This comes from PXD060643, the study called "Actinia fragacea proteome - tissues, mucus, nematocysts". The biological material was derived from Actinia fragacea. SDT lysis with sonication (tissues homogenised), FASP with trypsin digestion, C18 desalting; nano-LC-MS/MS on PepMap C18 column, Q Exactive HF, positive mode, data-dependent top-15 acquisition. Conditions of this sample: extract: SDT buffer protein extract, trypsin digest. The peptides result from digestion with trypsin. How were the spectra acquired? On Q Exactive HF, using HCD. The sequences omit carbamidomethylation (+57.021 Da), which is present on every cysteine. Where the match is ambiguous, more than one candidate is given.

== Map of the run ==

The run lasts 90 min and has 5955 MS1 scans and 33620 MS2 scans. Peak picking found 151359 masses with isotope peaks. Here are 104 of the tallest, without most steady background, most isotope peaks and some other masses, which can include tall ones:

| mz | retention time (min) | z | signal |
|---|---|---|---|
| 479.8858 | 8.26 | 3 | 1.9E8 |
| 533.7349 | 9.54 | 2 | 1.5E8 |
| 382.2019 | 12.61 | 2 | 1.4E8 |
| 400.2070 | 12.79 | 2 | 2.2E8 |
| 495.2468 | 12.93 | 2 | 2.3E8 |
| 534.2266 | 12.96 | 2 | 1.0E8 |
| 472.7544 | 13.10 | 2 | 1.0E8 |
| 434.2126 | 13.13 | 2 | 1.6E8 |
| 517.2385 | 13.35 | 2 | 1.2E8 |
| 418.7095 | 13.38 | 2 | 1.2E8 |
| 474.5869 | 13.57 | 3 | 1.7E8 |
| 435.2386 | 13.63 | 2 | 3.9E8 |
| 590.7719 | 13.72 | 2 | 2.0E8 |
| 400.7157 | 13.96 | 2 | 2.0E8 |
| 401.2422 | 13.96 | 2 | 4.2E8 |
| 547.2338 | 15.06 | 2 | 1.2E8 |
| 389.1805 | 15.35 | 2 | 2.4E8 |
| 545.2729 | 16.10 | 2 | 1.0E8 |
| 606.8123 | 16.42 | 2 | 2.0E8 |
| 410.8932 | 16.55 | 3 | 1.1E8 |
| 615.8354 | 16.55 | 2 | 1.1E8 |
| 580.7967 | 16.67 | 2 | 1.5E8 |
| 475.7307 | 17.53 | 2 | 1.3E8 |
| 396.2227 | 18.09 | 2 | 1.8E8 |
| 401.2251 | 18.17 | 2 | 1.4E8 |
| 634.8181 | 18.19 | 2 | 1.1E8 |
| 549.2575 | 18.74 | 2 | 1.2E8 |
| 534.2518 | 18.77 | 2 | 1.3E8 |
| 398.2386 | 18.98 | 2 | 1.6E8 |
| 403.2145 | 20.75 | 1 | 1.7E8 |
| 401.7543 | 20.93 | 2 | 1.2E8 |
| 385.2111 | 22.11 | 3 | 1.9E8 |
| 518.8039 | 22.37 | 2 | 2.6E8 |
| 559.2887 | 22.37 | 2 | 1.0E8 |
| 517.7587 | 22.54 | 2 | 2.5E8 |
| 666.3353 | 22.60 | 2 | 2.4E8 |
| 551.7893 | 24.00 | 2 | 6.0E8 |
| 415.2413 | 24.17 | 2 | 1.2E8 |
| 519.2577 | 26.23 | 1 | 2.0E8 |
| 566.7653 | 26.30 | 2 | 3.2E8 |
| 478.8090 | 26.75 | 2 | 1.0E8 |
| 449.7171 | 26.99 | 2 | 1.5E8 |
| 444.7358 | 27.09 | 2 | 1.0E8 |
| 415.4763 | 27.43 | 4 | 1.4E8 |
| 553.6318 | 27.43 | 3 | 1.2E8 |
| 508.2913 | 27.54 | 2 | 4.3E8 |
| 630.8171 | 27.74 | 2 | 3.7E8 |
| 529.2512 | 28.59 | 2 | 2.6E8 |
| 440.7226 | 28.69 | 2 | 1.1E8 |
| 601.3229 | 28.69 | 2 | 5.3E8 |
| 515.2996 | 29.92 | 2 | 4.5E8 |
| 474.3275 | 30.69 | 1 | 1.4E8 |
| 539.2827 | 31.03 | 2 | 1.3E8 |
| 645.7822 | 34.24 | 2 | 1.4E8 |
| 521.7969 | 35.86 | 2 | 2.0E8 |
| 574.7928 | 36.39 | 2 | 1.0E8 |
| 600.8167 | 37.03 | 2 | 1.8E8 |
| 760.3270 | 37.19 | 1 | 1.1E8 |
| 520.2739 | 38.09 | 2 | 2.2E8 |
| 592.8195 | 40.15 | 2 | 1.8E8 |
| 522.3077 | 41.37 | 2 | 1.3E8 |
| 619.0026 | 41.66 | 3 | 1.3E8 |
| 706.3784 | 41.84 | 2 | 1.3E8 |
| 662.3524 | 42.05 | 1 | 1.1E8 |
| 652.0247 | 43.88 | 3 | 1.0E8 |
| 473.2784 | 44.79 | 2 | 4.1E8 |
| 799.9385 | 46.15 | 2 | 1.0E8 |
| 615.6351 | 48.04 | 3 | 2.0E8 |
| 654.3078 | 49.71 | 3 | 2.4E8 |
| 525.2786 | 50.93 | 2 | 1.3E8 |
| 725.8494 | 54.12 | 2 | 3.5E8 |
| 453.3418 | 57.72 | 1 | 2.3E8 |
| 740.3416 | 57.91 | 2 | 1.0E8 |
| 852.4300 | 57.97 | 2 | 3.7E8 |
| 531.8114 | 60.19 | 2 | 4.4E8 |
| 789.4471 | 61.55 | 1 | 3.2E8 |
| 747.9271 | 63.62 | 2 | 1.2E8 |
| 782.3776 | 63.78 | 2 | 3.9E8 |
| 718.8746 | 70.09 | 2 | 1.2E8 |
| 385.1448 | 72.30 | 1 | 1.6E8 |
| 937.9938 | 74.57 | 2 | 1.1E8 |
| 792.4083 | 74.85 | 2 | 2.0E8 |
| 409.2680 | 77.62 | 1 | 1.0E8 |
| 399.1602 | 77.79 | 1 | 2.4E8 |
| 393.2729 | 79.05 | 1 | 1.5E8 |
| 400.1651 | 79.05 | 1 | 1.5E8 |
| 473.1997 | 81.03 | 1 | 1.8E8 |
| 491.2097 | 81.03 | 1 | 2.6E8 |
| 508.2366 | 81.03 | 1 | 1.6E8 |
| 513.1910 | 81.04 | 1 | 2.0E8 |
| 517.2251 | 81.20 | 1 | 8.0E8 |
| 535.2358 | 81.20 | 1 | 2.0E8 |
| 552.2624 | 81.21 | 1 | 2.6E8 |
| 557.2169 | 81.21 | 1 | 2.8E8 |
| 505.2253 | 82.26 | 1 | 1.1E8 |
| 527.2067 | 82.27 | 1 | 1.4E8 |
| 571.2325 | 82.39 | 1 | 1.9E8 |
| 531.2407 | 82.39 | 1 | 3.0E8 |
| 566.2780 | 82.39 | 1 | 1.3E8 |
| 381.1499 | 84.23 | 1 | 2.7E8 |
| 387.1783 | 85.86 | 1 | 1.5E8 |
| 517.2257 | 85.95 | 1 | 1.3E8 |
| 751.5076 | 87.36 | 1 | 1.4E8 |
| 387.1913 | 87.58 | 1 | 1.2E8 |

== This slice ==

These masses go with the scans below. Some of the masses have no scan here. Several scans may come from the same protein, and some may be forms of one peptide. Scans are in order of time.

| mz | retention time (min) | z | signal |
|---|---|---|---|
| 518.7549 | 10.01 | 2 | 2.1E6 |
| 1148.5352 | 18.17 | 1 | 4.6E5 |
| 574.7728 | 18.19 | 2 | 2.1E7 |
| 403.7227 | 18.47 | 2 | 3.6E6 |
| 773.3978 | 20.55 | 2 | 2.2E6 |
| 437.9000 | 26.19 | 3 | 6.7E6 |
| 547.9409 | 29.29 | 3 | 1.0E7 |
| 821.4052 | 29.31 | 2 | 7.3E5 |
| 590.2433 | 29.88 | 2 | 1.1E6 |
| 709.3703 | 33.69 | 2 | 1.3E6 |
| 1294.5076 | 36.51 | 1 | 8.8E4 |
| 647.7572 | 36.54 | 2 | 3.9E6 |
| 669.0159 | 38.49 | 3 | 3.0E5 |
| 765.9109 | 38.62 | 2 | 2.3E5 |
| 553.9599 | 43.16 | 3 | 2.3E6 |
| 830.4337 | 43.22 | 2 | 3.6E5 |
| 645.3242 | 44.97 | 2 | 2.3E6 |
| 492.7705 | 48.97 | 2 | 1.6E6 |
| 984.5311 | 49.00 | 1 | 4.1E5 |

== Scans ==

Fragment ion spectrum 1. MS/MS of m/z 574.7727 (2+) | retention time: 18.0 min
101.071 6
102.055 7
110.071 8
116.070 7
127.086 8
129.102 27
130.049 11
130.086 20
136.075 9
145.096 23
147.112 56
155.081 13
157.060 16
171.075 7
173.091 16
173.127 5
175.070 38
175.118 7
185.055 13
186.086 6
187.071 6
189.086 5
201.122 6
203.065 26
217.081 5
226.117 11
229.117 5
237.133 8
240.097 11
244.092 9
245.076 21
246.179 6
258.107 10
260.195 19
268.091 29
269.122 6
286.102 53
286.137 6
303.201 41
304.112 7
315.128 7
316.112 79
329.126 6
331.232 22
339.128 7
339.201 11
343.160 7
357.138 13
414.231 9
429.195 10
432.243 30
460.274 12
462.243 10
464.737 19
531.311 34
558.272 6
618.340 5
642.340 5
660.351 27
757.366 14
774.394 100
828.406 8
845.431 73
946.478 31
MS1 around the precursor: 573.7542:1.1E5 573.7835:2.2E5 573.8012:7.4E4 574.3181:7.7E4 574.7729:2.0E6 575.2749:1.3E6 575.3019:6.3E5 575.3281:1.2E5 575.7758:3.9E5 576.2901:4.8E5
Proposed peptide: DSTANEVEGVK
ID confidence: 99%
Next best: none close
Peaks accounted for: y1+ at 147.112; y2+ at 246.179; y3+ at 303.201; y4+ at 432.243; y5+ at 531.311; y6+ at 660.351; y7+ at 774.394; y8+ at 845.431; y9+ at 946.478; b2+ at 203.065; b3+ at 304.112; y1-H2O+ at 129.102; y1-NH3+ at 130.086; y4-H2O+ at 414.231; y6-H2O+ at 642.340; y7-NH3+ at 757.366; y8-NH3+ at 828.406; y9-H2O++ at 464.737; b2-H2O+ at 185.055; b3-H2O+ at 286.102; b4-H2O+ at 357.138; a2+ at 175.070; internal TA-CO at 145.096; internal TA-H2O at 155.081; internal ST-H2O at 171.075; internal TA at 173.091; internal AN at 186.086; internal EG at 187.071; internal ST at 189.086; internal EV-CO at 201.122; internal EV at 229.117; internal NE at 244.092; internal VEG at 286.137; internal ANE at 315.128; internal NEV at 343.160; imm E at 102.055

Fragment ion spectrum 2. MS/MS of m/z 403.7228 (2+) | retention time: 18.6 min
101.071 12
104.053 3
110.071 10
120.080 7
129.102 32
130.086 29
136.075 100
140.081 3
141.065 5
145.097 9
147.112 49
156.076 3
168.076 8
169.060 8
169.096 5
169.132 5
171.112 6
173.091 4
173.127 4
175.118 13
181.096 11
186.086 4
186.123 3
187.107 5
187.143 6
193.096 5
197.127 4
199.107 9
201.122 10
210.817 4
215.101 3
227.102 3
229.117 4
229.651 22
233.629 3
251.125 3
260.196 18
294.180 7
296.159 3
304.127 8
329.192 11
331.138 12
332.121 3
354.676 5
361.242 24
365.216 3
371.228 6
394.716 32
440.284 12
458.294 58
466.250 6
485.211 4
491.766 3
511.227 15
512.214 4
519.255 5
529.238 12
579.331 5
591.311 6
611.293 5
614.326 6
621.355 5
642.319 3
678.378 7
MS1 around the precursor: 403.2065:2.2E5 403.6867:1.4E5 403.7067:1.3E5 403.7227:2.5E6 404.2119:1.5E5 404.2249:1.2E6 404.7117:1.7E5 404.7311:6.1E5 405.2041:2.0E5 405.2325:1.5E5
Proposed peptide: QGYPTIK
ID confidence: 50%
Next best: QGYPTLK, 50%
Mass alone cannot separate the I and L versions.
Fragments explained for the first candidate: y1+ at 147.112; y2+ at 260.196; y3+ at 361.242; y4+ at 458.294; y4++ at 229.651; y5+ at 621.355; y6+ at 678.378; b2+ at 186.086; y1-H2O+ at 129.102; y1-NH3+ at 130.086; y4-H2O+ at 440.284; b2-H2O+ at 168.076; b2-NH3+ at 169.060; b3-H2O+ at 331.138; b3-NH3+ at 332.121; b5-H2O+ at 529.238; b6-H2O+ at 642.319; a1+ at 101.071; prec-H2O++ at 394.716; internal PT-CO at 171.112; internal PT-H2O at 181.096; internal PT at 199.107; imm Y at 136.075

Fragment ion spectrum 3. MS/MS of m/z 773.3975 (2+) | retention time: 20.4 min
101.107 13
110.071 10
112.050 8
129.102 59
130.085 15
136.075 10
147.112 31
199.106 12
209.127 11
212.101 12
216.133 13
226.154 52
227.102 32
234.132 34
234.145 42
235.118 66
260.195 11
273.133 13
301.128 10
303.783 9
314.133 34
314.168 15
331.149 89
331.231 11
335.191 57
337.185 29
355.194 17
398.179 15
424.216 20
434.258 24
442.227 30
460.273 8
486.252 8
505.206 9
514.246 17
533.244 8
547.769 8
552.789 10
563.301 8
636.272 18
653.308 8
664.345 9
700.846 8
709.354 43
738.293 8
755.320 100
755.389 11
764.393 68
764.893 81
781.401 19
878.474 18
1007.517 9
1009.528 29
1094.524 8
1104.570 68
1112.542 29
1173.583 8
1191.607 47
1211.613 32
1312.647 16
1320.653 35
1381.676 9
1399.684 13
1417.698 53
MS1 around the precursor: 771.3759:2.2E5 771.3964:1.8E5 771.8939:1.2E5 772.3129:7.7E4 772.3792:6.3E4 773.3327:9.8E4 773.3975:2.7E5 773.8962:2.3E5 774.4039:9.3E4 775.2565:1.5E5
Proposed peptide: KPESPEITTEVTSK
ID confidence: 99%
Next best: none close
Peaks accounted for: y1+ at 147.112; y2+ at 234.145; y3+ at 335.191; y4+ at 434.258; y5+ at 563.301; y6+ at 664.345; y8+ at 878.474; y9+ at 1007.517; y10+ at 1104.570; y10++ at 552.789; y11+ at 1191.607; y12+ at 1320.653; y13+ at 1417.698; y13++ at 709.354; b2+ at 226.154; b3+ at 355.194; b4+ at 442.227; b7+ at 781.401; b10+ at 1112.542; b11+ at 1211.613; b12+ at 1312.647; b13+ at 1399.684; y1-H2O+ at 129.102; y1-NH3+ at 130.085; y2-H2O+ at 216.133; y11-H2O+ at 1173.583; y13-NH3++ at 700.846; b2-NH3+ at 209.127; b3-H2O+ at 337.185; b4-H2O+ at 424.216; b10-H2O+ at 1094.524; b10-H2O++ at 547.769; b13-H2O+ at 1381.676; a1+ at 101.107; prec-H2O++ at 764.393; prec-NH3++ at 764.893; internal PE-CO at 199.106; internal PE at 227.102; internal PES at 314.133; internal PESPEI at 653.308

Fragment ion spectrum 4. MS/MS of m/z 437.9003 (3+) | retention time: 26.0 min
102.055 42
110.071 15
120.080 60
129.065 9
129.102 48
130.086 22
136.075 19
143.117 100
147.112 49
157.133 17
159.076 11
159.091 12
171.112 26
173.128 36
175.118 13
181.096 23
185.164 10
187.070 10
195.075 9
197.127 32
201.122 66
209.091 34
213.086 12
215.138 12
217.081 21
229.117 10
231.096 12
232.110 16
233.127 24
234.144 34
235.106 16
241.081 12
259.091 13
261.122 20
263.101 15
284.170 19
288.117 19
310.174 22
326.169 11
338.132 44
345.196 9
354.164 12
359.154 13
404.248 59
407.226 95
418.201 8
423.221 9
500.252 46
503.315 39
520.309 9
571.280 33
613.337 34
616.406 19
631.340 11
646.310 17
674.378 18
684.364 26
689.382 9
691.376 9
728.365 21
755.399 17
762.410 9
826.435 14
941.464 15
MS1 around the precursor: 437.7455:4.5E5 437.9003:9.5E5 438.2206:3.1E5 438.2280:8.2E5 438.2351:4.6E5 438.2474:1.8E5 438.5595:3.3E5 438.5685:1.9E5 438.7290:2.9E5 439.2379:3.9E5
Proposed peptide: GLVTDAAIASEHK
ID confidence: 99%
Next best: none close
Peaks accounted for: y1+ at 147.112; y2+ at 284.170; y5+ at 571.280; y6+ at 684.364; y7+ at 755.399; y8+ at 826.435; y9+ at 941.464; b2+ at 171.112; y1-H2O+ at 129.102; y1-NH3+ at 130.086; a2+ at 143.117; internal TDA at 288.117; internal TDAA at 359.154; imm E at 102.055; imm H at 110.071

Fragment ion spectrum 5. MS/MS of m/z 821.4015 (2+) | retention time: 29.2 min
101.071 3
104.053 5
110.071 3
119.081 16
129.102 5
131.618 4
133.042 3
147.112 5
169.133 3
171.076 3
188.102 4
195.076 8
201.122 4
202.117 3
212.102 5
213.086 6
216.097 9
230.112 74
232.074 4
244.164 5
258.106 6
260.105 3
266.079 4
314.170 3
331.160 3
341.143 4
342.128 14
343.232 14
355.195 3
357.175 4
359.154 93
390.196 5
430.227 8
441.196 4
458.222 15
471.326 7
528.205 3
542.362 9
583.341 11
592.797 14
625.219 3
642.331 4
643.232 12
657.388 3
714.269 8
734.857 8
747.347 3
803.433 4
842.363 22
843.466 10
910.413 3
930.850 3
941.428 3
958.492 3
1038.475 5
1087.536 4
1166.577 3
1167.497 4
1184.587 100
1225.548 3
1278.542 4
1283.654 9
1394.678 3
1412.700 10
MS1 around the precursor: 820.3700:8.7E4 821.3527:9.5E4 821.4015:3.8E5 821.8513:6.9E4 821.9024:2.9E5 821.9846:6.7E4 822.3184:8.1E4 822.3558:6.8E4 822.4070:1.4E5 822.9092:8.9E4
Proposed peptide: TQEVPEDWDAKPVK
ID confidence: 90%
Next best: none close
Peaks accounted for: y1+ at 147.112; y3+ at 343.232; y4+ at 471.326; y5+ at 542.362; y6+ at 657.388; y7+ at 843.466; y8+ at 958.492; y9+ at 1087.536; y10+ at 1184.587; y10++ at 592.797; y11+ at 1283.654; y11++ at 642.331; y12+ at 1412.700; b2+ at 230.112; b3+ at 359.154; b4+ at 458.222; y1-H2O+ at 129.102; y10-H2O+ at 1166.577; y12-H2O+ at 1394.678; b2-H2O+ at 212.102; b2-NH3+ at 213.086; b3-H2O+ at 341.143; b3-NH3+ at 342.128; b4-NH3+ at 441.196; a2+ at 202.117; a3+ at 331.160; a4+ at 430.227; internal QE at 258.106; internal QEV at 357.175; internal PEDW at 528.205; internal PEDWD at 643.232; internal PEDWDA at 714.269; imm Q at 101.071

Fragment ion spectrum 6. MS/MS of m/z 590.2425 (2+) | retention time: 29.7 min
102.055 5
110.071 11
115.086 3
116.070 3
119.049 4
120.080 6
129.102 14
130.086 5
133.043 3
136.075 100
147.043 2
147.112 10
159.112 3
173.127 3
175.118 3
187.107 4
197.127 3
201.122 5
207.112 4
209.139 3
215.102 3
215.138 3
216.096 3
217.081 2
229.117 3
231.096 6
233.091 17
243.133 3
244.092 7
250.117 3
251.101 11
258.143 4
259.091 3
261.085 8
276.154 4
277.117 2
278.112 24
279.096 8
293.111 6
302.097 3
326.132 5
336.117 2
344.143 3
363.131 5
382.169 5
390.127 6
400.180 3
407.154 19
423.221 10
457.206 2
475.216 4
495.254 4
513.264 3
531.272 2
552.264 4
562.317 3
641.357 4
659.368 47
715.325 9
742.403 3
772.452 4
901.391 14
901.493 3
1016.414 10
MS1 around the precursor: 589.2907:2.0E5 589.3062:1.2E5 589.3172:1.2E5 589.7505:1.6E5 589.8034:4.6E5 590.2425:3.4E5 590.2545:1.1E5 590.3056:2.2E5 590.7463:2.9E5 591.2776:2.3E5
Proposed peptide: YDGEYEFEK
ID confidence: 99%
Next best: none close
Peaks accounted for: y1+ at 147.112; y2+ at 276.154; y3+ at 423.221; y4+ at 552.264; y5+ at 715.325; y7+ at 901.391; y8+ at 1016.414; b2+ at 279.096; b3+ at 336.117; y1-H2O+ at 129.102; y1-NH3+ at 130.086; y2-H2O+ at 258.143; b2-H2O+ at 261.085; a2+ at 251.101; internal EF at 277.117; internal EY at 293.111; internal DGE at 302.097; imm E at 102.055; imm F at 120.080; imm Y at 136.075

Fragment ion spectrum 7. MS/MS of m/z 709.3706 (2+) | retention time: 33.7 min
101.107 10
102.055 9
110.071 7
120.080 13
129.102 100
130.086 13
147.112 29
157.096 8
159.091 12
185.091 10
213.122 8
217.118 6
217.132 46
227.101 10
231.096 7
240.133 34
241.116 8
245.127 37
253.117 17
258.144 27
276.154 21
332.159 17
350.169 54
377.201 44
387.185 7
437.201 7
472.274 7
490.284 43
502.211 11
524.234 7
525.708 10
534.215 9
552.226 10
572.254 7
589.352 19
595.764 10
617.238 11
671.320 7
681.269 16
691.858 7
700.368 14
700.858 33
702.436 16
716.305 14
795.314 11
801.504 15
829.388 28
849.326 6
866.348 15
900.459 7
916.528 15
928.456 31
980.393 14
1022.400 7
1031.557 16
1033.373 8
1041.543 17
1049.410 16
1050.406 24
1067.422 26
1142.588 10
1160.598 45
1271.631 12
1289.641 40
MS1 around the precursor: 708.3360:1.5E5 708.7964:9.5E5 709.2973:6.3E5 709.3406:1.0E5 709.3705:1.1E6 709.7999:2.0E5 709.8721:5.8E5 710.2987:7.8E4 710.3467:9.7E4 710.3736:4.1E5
Proposed peptide: KEEDDVLVLTEK
ID confidence: 99%
Next best: none close
Peaks accounted for: y1+ at 147.112; y2+ at 276.154; y3+ at 377.201; y4+ at 490.284; y5+ at 589.352; y6+ at 702.436; y7+ at 801.504; y8+ at 916.528; y9+ at 1031.557; y10+ at 1160.598; y11+ at 1289.641; b2+ at 258.144; b3+ at 387.185; b4+ at 502.211; b5+ at 617.238; b6+ at 716.305; b7+ at 829.388; b8+ at 928.456; b9+ at 1041.543; b10+ at 1142.588; b11+ at 1271.631; y1-H2O+ at 129.102; y1-NH3+ at 130.086; y4-H2O+ at 472.274; b2-H2O+ at 240.133; b2-NH3+ at 241.116; a1+ at 101.107; a8+ at 900.459; prec-H2O++ at 700.368; prec-NH3++ at 700.858; internal TE at 231.096; imm E at 102.055

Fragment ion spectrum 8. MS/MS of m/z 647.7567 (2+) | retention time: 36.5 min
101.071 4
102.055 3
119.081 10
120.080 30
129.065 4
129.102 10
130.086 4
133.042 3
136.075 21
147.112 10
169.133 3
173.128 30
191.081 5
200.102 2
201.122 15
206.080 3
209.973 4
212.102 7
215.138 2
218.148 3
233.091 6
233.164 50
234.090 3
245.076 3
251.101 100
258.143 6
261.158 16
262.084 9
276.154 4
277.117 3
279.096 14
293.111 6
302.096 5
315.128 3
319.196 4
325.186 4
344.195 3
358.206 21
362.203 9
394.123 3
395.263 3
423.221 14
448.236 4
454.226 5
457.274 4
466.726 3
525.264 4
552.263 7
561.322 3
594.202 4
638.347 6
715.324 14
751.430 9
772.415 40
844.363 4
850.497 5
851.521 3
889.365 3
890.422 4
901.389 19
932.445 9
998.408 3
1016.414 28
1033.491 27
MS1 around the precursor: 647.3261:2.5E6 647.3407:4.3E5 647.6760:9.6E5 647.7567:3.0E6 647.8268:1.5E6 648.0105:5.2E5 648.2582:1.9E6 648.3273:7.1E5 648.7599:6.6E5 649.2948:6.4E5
Against scan 6, the neutral mass is about 115.03 Da heavier. Shared peaks include scan 6's y1+, y2+, y3+, y4+, y5+, y7+ and y8+. Shifted by that mass: scan 6's b2+ to 394.123 (b3+ here).
Proposed peptide: DYDGEYEFEK
ID confidence: 99%
Next best: none close
Peaks accounted for: y1+ at 147.112; y2+ at 276.154; y3+ at 423.221; y4+ at 552.263; y5+ at 715.324; y6+ at 844.363; y7+ at 901.389; y8+ at 1016.414; b2+ at 279.096; b3+ at 394.123; y1-H2O+ at 129.102; y1-NH3+ at 130.086; y2-H2O+ at 258.143; y8-H2O+ at 998.408; a2+ at 251.101; internal EF at 277.117; internal EY at 293.111; internal DGE at 302.096; imm E at 102.055; imm F at 120.080; imm Y at 136.075

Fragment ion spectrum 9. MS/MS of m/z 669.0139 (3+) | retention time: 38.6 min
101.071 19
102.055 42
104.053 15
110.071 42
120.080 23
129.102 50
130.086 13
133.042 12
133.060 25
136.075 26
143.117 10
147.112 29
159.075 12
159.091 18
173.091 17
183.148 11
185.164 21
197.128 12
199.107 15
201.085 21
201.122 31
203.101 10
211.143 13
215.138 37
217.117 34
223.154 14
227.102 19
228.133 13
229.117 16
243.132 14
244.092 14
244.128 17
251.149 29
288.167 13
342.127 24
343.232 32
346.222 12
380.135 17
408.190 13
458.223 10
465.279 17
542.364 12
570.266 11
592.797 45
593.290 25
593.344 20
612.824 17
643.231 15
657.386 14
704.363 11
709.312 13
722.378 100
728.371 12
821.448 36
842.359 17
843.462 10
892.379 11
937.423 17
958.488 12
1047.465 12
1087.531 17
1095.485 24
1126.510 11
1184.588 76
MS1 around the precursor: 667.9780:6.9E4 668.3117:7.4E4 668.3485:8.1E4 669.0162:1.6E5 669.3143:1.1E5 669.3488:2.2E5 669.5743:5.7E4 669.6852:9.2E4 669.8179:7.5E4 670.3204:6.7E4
Against scan 5, the neutral mass is about 363.23 Da heavier. Shared peaks include that scan's y3+, y5+, y6+, y7+, y8+, y9+, y10+ and y10++. Moved by the same mass: that scan's b3+ to 722.378 (b6+ here), b4+ to 821.448 (b7+ here).
Proposed peptide: HLLTQEVPEDWDAKPVK
ID confidence: 99%
Next best: none close
Peaks accounted for: y1+ at 147.112; y3+ at 343.232; y5+ at 542.364; y6+ at 657.386; y7+ at 843.462; y8+ at 958.488; y9+ at 1087.531; y10+ at 1184.588; y10++ at 592.797; b2+ at 251.149; b4+ at 465.279; b6+ at 722.378; b7+ at 821.448; y1-H2O+ at 129.102; y1-NH3+ at 130.086; b3-H2O+ at 346.222; b5-H2O++ at 288.167; b6-H2O+ at 704.363; a2+ at 223.154; internal VP at 197.128; internal PE-CO at 199.107; internal EV-CO at 201.122; internal LT at 215.138; internal PE at 227.102; internal EV at 229.117; internal PED at 342.127; internal TQEV at 458.223; internal PEDWD at 643.231; imm Q at 101.071; imm E at 102.055; imm H at 110.071; imm W at 159.091

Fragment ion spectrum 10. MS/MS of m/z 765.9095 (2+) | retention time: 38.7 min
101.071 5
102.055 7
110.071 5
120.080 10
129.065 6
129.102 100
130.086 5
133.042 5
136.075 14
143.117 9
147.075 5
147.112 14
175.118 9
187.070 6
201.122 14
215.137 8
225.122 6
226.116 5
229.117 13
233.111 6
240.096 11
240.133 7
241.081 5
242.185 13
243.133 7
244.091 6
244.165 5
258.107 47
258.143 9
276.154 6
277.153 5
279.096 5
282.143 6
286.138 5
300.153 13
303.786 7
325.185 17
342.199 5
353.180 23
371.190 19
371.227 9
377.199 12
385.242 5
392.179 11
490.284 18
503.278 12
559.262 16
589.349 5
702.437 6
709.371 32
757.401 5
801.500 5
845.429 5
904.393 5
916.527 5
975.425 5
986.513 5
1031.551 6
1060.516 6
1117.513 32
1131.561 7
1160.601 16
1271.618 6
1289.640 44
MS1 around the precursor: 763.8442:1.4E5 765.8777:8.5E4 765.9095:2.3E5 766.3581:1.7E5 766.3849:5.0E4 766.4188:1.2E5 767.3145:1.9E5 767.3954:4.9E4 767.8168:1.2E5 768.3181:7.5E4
Against scan 7, this peptide measures about 113.08 Da heavier. Recurring here: that scan's y4+, y5+, y6+, y7+, y8+, y9+, y10+ and y11+. Moved by the same mass: that scan's b2+ to 371.227 (b3+ here).
Proposed peptide: IKEEDDVLVLTEK
ID confidence: 90%
Next best: none close
Peaks accounted for: y1+ at 147.112; y2+ at 276.154; y3+ at 377.199; y4+ at 490.284; y5+ at 589.349; y6+ at 702.437; y7+ at 801.500; y8+ at 916.527; y9+ at 1031.551; y10+ at 1160.601; y11+ at 1289.640; y12++ at 709.371; b2+ at 242.185; b3+ at 371.227; y1-H2O+ at 129.102; y1-NH3+ at 130.086; y2-H2O+ at 258.143; y11-H2O+ at 1271.618; prec-NH3++ at 757.401; imm E at 102.055

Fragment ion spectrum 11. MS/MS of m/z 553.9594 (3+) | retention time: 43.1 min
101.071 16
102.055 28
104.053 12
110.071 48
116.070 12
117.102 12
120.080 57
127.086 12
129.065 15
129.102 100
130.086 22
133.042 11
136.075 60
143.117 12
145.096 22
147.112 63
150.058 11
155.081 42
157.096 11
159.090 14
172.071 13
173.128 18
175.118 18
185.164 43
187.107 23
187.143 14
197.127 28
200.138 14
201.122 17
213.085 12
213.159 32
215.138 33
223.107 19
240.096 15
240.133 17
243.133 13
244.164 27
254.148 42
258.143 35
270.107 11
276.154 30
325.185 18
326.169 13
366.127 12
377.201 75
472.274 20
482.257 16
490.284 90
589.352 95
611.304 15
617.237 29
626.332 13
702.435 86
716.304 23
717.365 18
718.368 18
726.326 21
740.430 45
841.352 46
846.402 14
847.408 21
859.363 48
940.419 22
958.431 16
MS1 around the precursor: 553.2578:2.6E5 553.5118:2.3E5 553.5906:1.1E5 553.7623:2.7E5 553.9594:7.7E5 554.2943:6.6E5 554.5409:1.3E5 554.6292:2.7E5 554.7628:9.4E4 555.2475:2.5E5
Relative to scan 10, this peptide measures about 129.05 Da heavier. The peaks in common include that scan's y1+, y2+, y3+, y4+, y5+ and y6+.
Proposed peptide: EIKEEDDVLVLTEK
ID confidence: 99%
Next best: none close
Peaks accounted for: y1+ at 147.112; y2+ at 276.154; y3+ at 377.201; y4+ at 490.284; y5+ at 589.352; y6+ at 702.435; b2+ at 243.133; b7+ at 859.363; b8+ at 958.431; y1-H2O+ at 129.102; y1-NH3+ at 130.086; y2-H2O+ at 258.143; y4-H2O+ at 472.274; b4-H2O+ at 482.257; b5-H2O+ at 611.304; b6-H2O+ at 726.326; b7-H2O+ at 841.352; b8-H2O+ at 940.419; a1+ at 102.055; a2+ at 215.138; internal VL-CO at 185.164; internal VL at 213.159

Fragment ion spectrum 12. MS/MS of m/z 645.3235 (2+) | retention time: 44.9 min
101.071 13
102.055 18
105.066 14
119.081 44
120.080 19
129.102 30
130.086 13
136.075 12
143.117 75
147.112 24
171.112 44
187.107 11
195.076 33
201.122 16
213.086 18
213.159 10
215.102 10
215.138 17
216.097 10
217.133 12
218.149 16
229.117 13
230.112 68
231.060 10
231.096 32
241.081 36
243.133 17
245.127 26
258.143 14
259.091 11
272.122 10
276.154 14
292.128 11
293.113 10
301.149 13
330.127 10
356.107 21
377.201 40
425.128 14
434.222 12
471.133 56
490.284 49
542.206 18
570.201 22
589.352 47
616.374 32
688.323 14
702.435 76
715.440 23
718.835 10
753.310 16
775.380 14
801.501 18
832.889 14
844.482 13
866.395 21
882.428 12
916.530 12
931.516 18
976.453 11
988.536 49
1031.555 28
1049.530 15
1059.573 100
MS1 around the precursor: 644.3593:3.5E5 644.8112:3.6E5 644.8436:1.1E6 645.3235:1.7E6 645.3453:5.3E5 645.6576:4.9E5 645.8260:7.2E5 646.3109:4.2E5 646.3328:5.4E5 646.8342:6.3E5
Relative to scan 7, this peptide measures about 128.09 Da lighter. The peaks in common include that scan's y2+, y3+, y4+, y5+, y6+, y7+, y8+ and y9+. Shifted by that mass: scan 7's b3+ to 259.091 (b2+ here).
Proposed peptide: EEDDVLVLTEK
ID confidence: 99%
Next best: none close
Peaks accounted for: y1+ at 147.112; y2+ at 276.154; y3+ at 377.201; y4+ at 490.284; y5+ at 589.352; y6+ at 702.435; y7+ at 801.501; y8+ at 916.530; y9+ at 1031.555; b2+ at 259.091; y1-H2O+ at 129.102; y1-NH3+ at 130.086; y2-H2O+ at 258.143; b2-H2O+ at 241.081; b3-H2O+ at 356.107; b4-H2O+ at 471.133; b5-H2O+ at 570.201; a1+ at 102.055; a2+ at 231.096; internal DDV at 330.127

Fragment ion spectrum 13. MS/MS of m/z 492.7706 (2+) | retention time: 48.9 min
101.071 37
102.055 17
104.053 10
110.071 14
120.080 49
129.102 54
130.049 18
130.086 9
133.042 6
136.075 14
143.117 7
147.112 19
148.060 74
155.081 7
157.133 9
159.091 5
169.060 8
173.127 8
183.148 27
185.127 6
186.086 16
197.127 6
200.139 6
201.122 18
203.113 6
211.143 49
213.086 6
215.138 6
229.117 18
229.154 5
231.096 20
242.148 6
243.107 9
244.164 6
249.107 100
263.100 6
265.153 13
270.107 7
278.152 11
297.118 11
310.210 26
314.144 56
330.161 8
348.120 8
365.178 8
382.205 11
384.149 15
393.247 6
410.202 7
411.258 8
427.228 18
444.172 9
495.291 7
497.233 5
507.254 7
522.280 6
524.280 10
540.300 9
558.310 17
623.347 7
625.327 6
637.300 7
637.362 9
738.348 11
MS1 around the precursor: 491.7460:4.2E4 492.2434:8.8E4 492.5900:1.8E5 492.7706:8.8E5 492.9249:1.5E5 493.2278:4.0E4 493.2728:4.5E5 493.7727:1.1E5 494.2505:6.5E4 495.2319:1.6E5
Proposed peptide: ANQLPLVTE
ID confidence: 99%
Next best: none close
Peaks accounted for: y1+ at 148.060; y2+ at 249.107; y5+ at 558.310; b2+ at 186.086; b3+ at 314.144; b4+ at 427.228; b5+ at 524.280; b6+ at 637.362; y1-H2O+ at 130.049; y2-H2O+ at 231.096; y3-H2O+ at 330.161; y5-H2O+ at 540.300; b2-NH3+ at 169.060; b3-NH3+ at 297.118; b4-NH3+ at 410.202; b5-NH3+ at 507.254; internal PLV at 310.210; internal PLVT at 411.258; imm Q at 101.071; imm E at 102.055

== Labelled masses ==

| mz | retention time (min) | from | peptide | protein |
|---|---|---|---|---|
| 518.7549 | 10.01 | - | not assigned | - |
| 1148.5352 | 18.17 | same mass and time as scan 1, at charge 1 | DSTANEVEGVK | Protein disulfide-isomerase (A0A6P8I2E5) |
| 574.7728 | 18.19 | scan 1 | DSTANEVEGVK | Protein disulfide-isomerase (A0A6P8I2E5) |
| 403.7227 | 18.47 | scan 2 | QGYPTIK (I or L uncertain) | Protein disulfide-isomerase (A0A6P8I2E5) |
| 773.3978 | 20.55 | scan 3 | KPESPEITTEVTSK | Protein disulfide-isomerase (A0A6P8I2E5) |
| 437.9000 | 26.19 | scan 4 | GLVTDAAIASEHK | Protein disulfide-isomerase (A0A6P8I2E5) |
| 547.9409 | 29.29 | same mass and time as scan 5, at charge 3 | TQEVPEDWDAKPVK | Protein disulfide-isomerase (A0A6P8I2E5) |
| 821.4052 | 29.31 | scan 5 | TQEVPEDWDAKPVK | Protein disulfide-isomerase (A0A6P8I2E5) |
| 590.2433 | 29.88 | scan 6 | YDGEYEFEK | Protein disulfide-isomerase (A0A6P8I2E5) |
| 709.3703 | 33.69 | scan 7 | KEEDDVLVLTEK | Protein disulfide-isomerase (A0A6P8I2E5) |
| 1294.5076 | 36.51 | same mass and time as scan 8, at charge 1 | DYDGEYEFEK | Protein disulfide-isomerase (A0A6P8I2E5) |
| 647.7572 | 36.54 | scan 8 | DYDGEYEFEK | Protein disulfide-isomerase (A0A6P8I2E5) |
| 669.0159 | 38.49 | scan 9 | HLLTQEVPEDWDAKPVK | Protein disulfide-isomerase (A0A6P8I2E5) |
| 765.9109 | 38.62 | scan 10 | IKEEDDVLVLTEK | Protein disulfide-isomerase (A0A6P8I2E5) |
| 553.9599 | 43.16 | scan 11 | EIKEEDDVLVLTEK | Protein disulfide-isomerase (A0A6P8I2E5) |
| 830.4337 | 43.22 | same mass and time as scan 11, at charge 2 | EIKEEDDVLVLTEK | Protein disulfide-isomerase (A0A6P8I2E5) |
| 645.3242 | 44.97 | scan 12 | EEDDVLVLTEK | Protein disulfide-isomerase (A0A6P8I2E5) |
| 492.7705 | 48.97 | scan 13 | ANQLPLVTE | Protein disulfide-isomerase (A0A6P8I2E5) |
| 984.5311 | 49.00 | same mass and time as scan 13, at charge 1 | ANQLPLVTE | Protein disulfide-isomerase (A0A6P8I2E5) |

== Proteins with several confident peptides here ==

- Scans 1, 2, 3, 4, 5, 6, 7, 8, 9, 10, 11, 12 and 13: 13 peptides of Protein disulfide-isomerase (LOC116295368, A0A6P8I2E5, Actinia tenebrosa). These scans cover residues 19-32, 97-103, 181-193, 211-220, 227-235, 325-338, 351-367 and 423-433 of its 517 residues.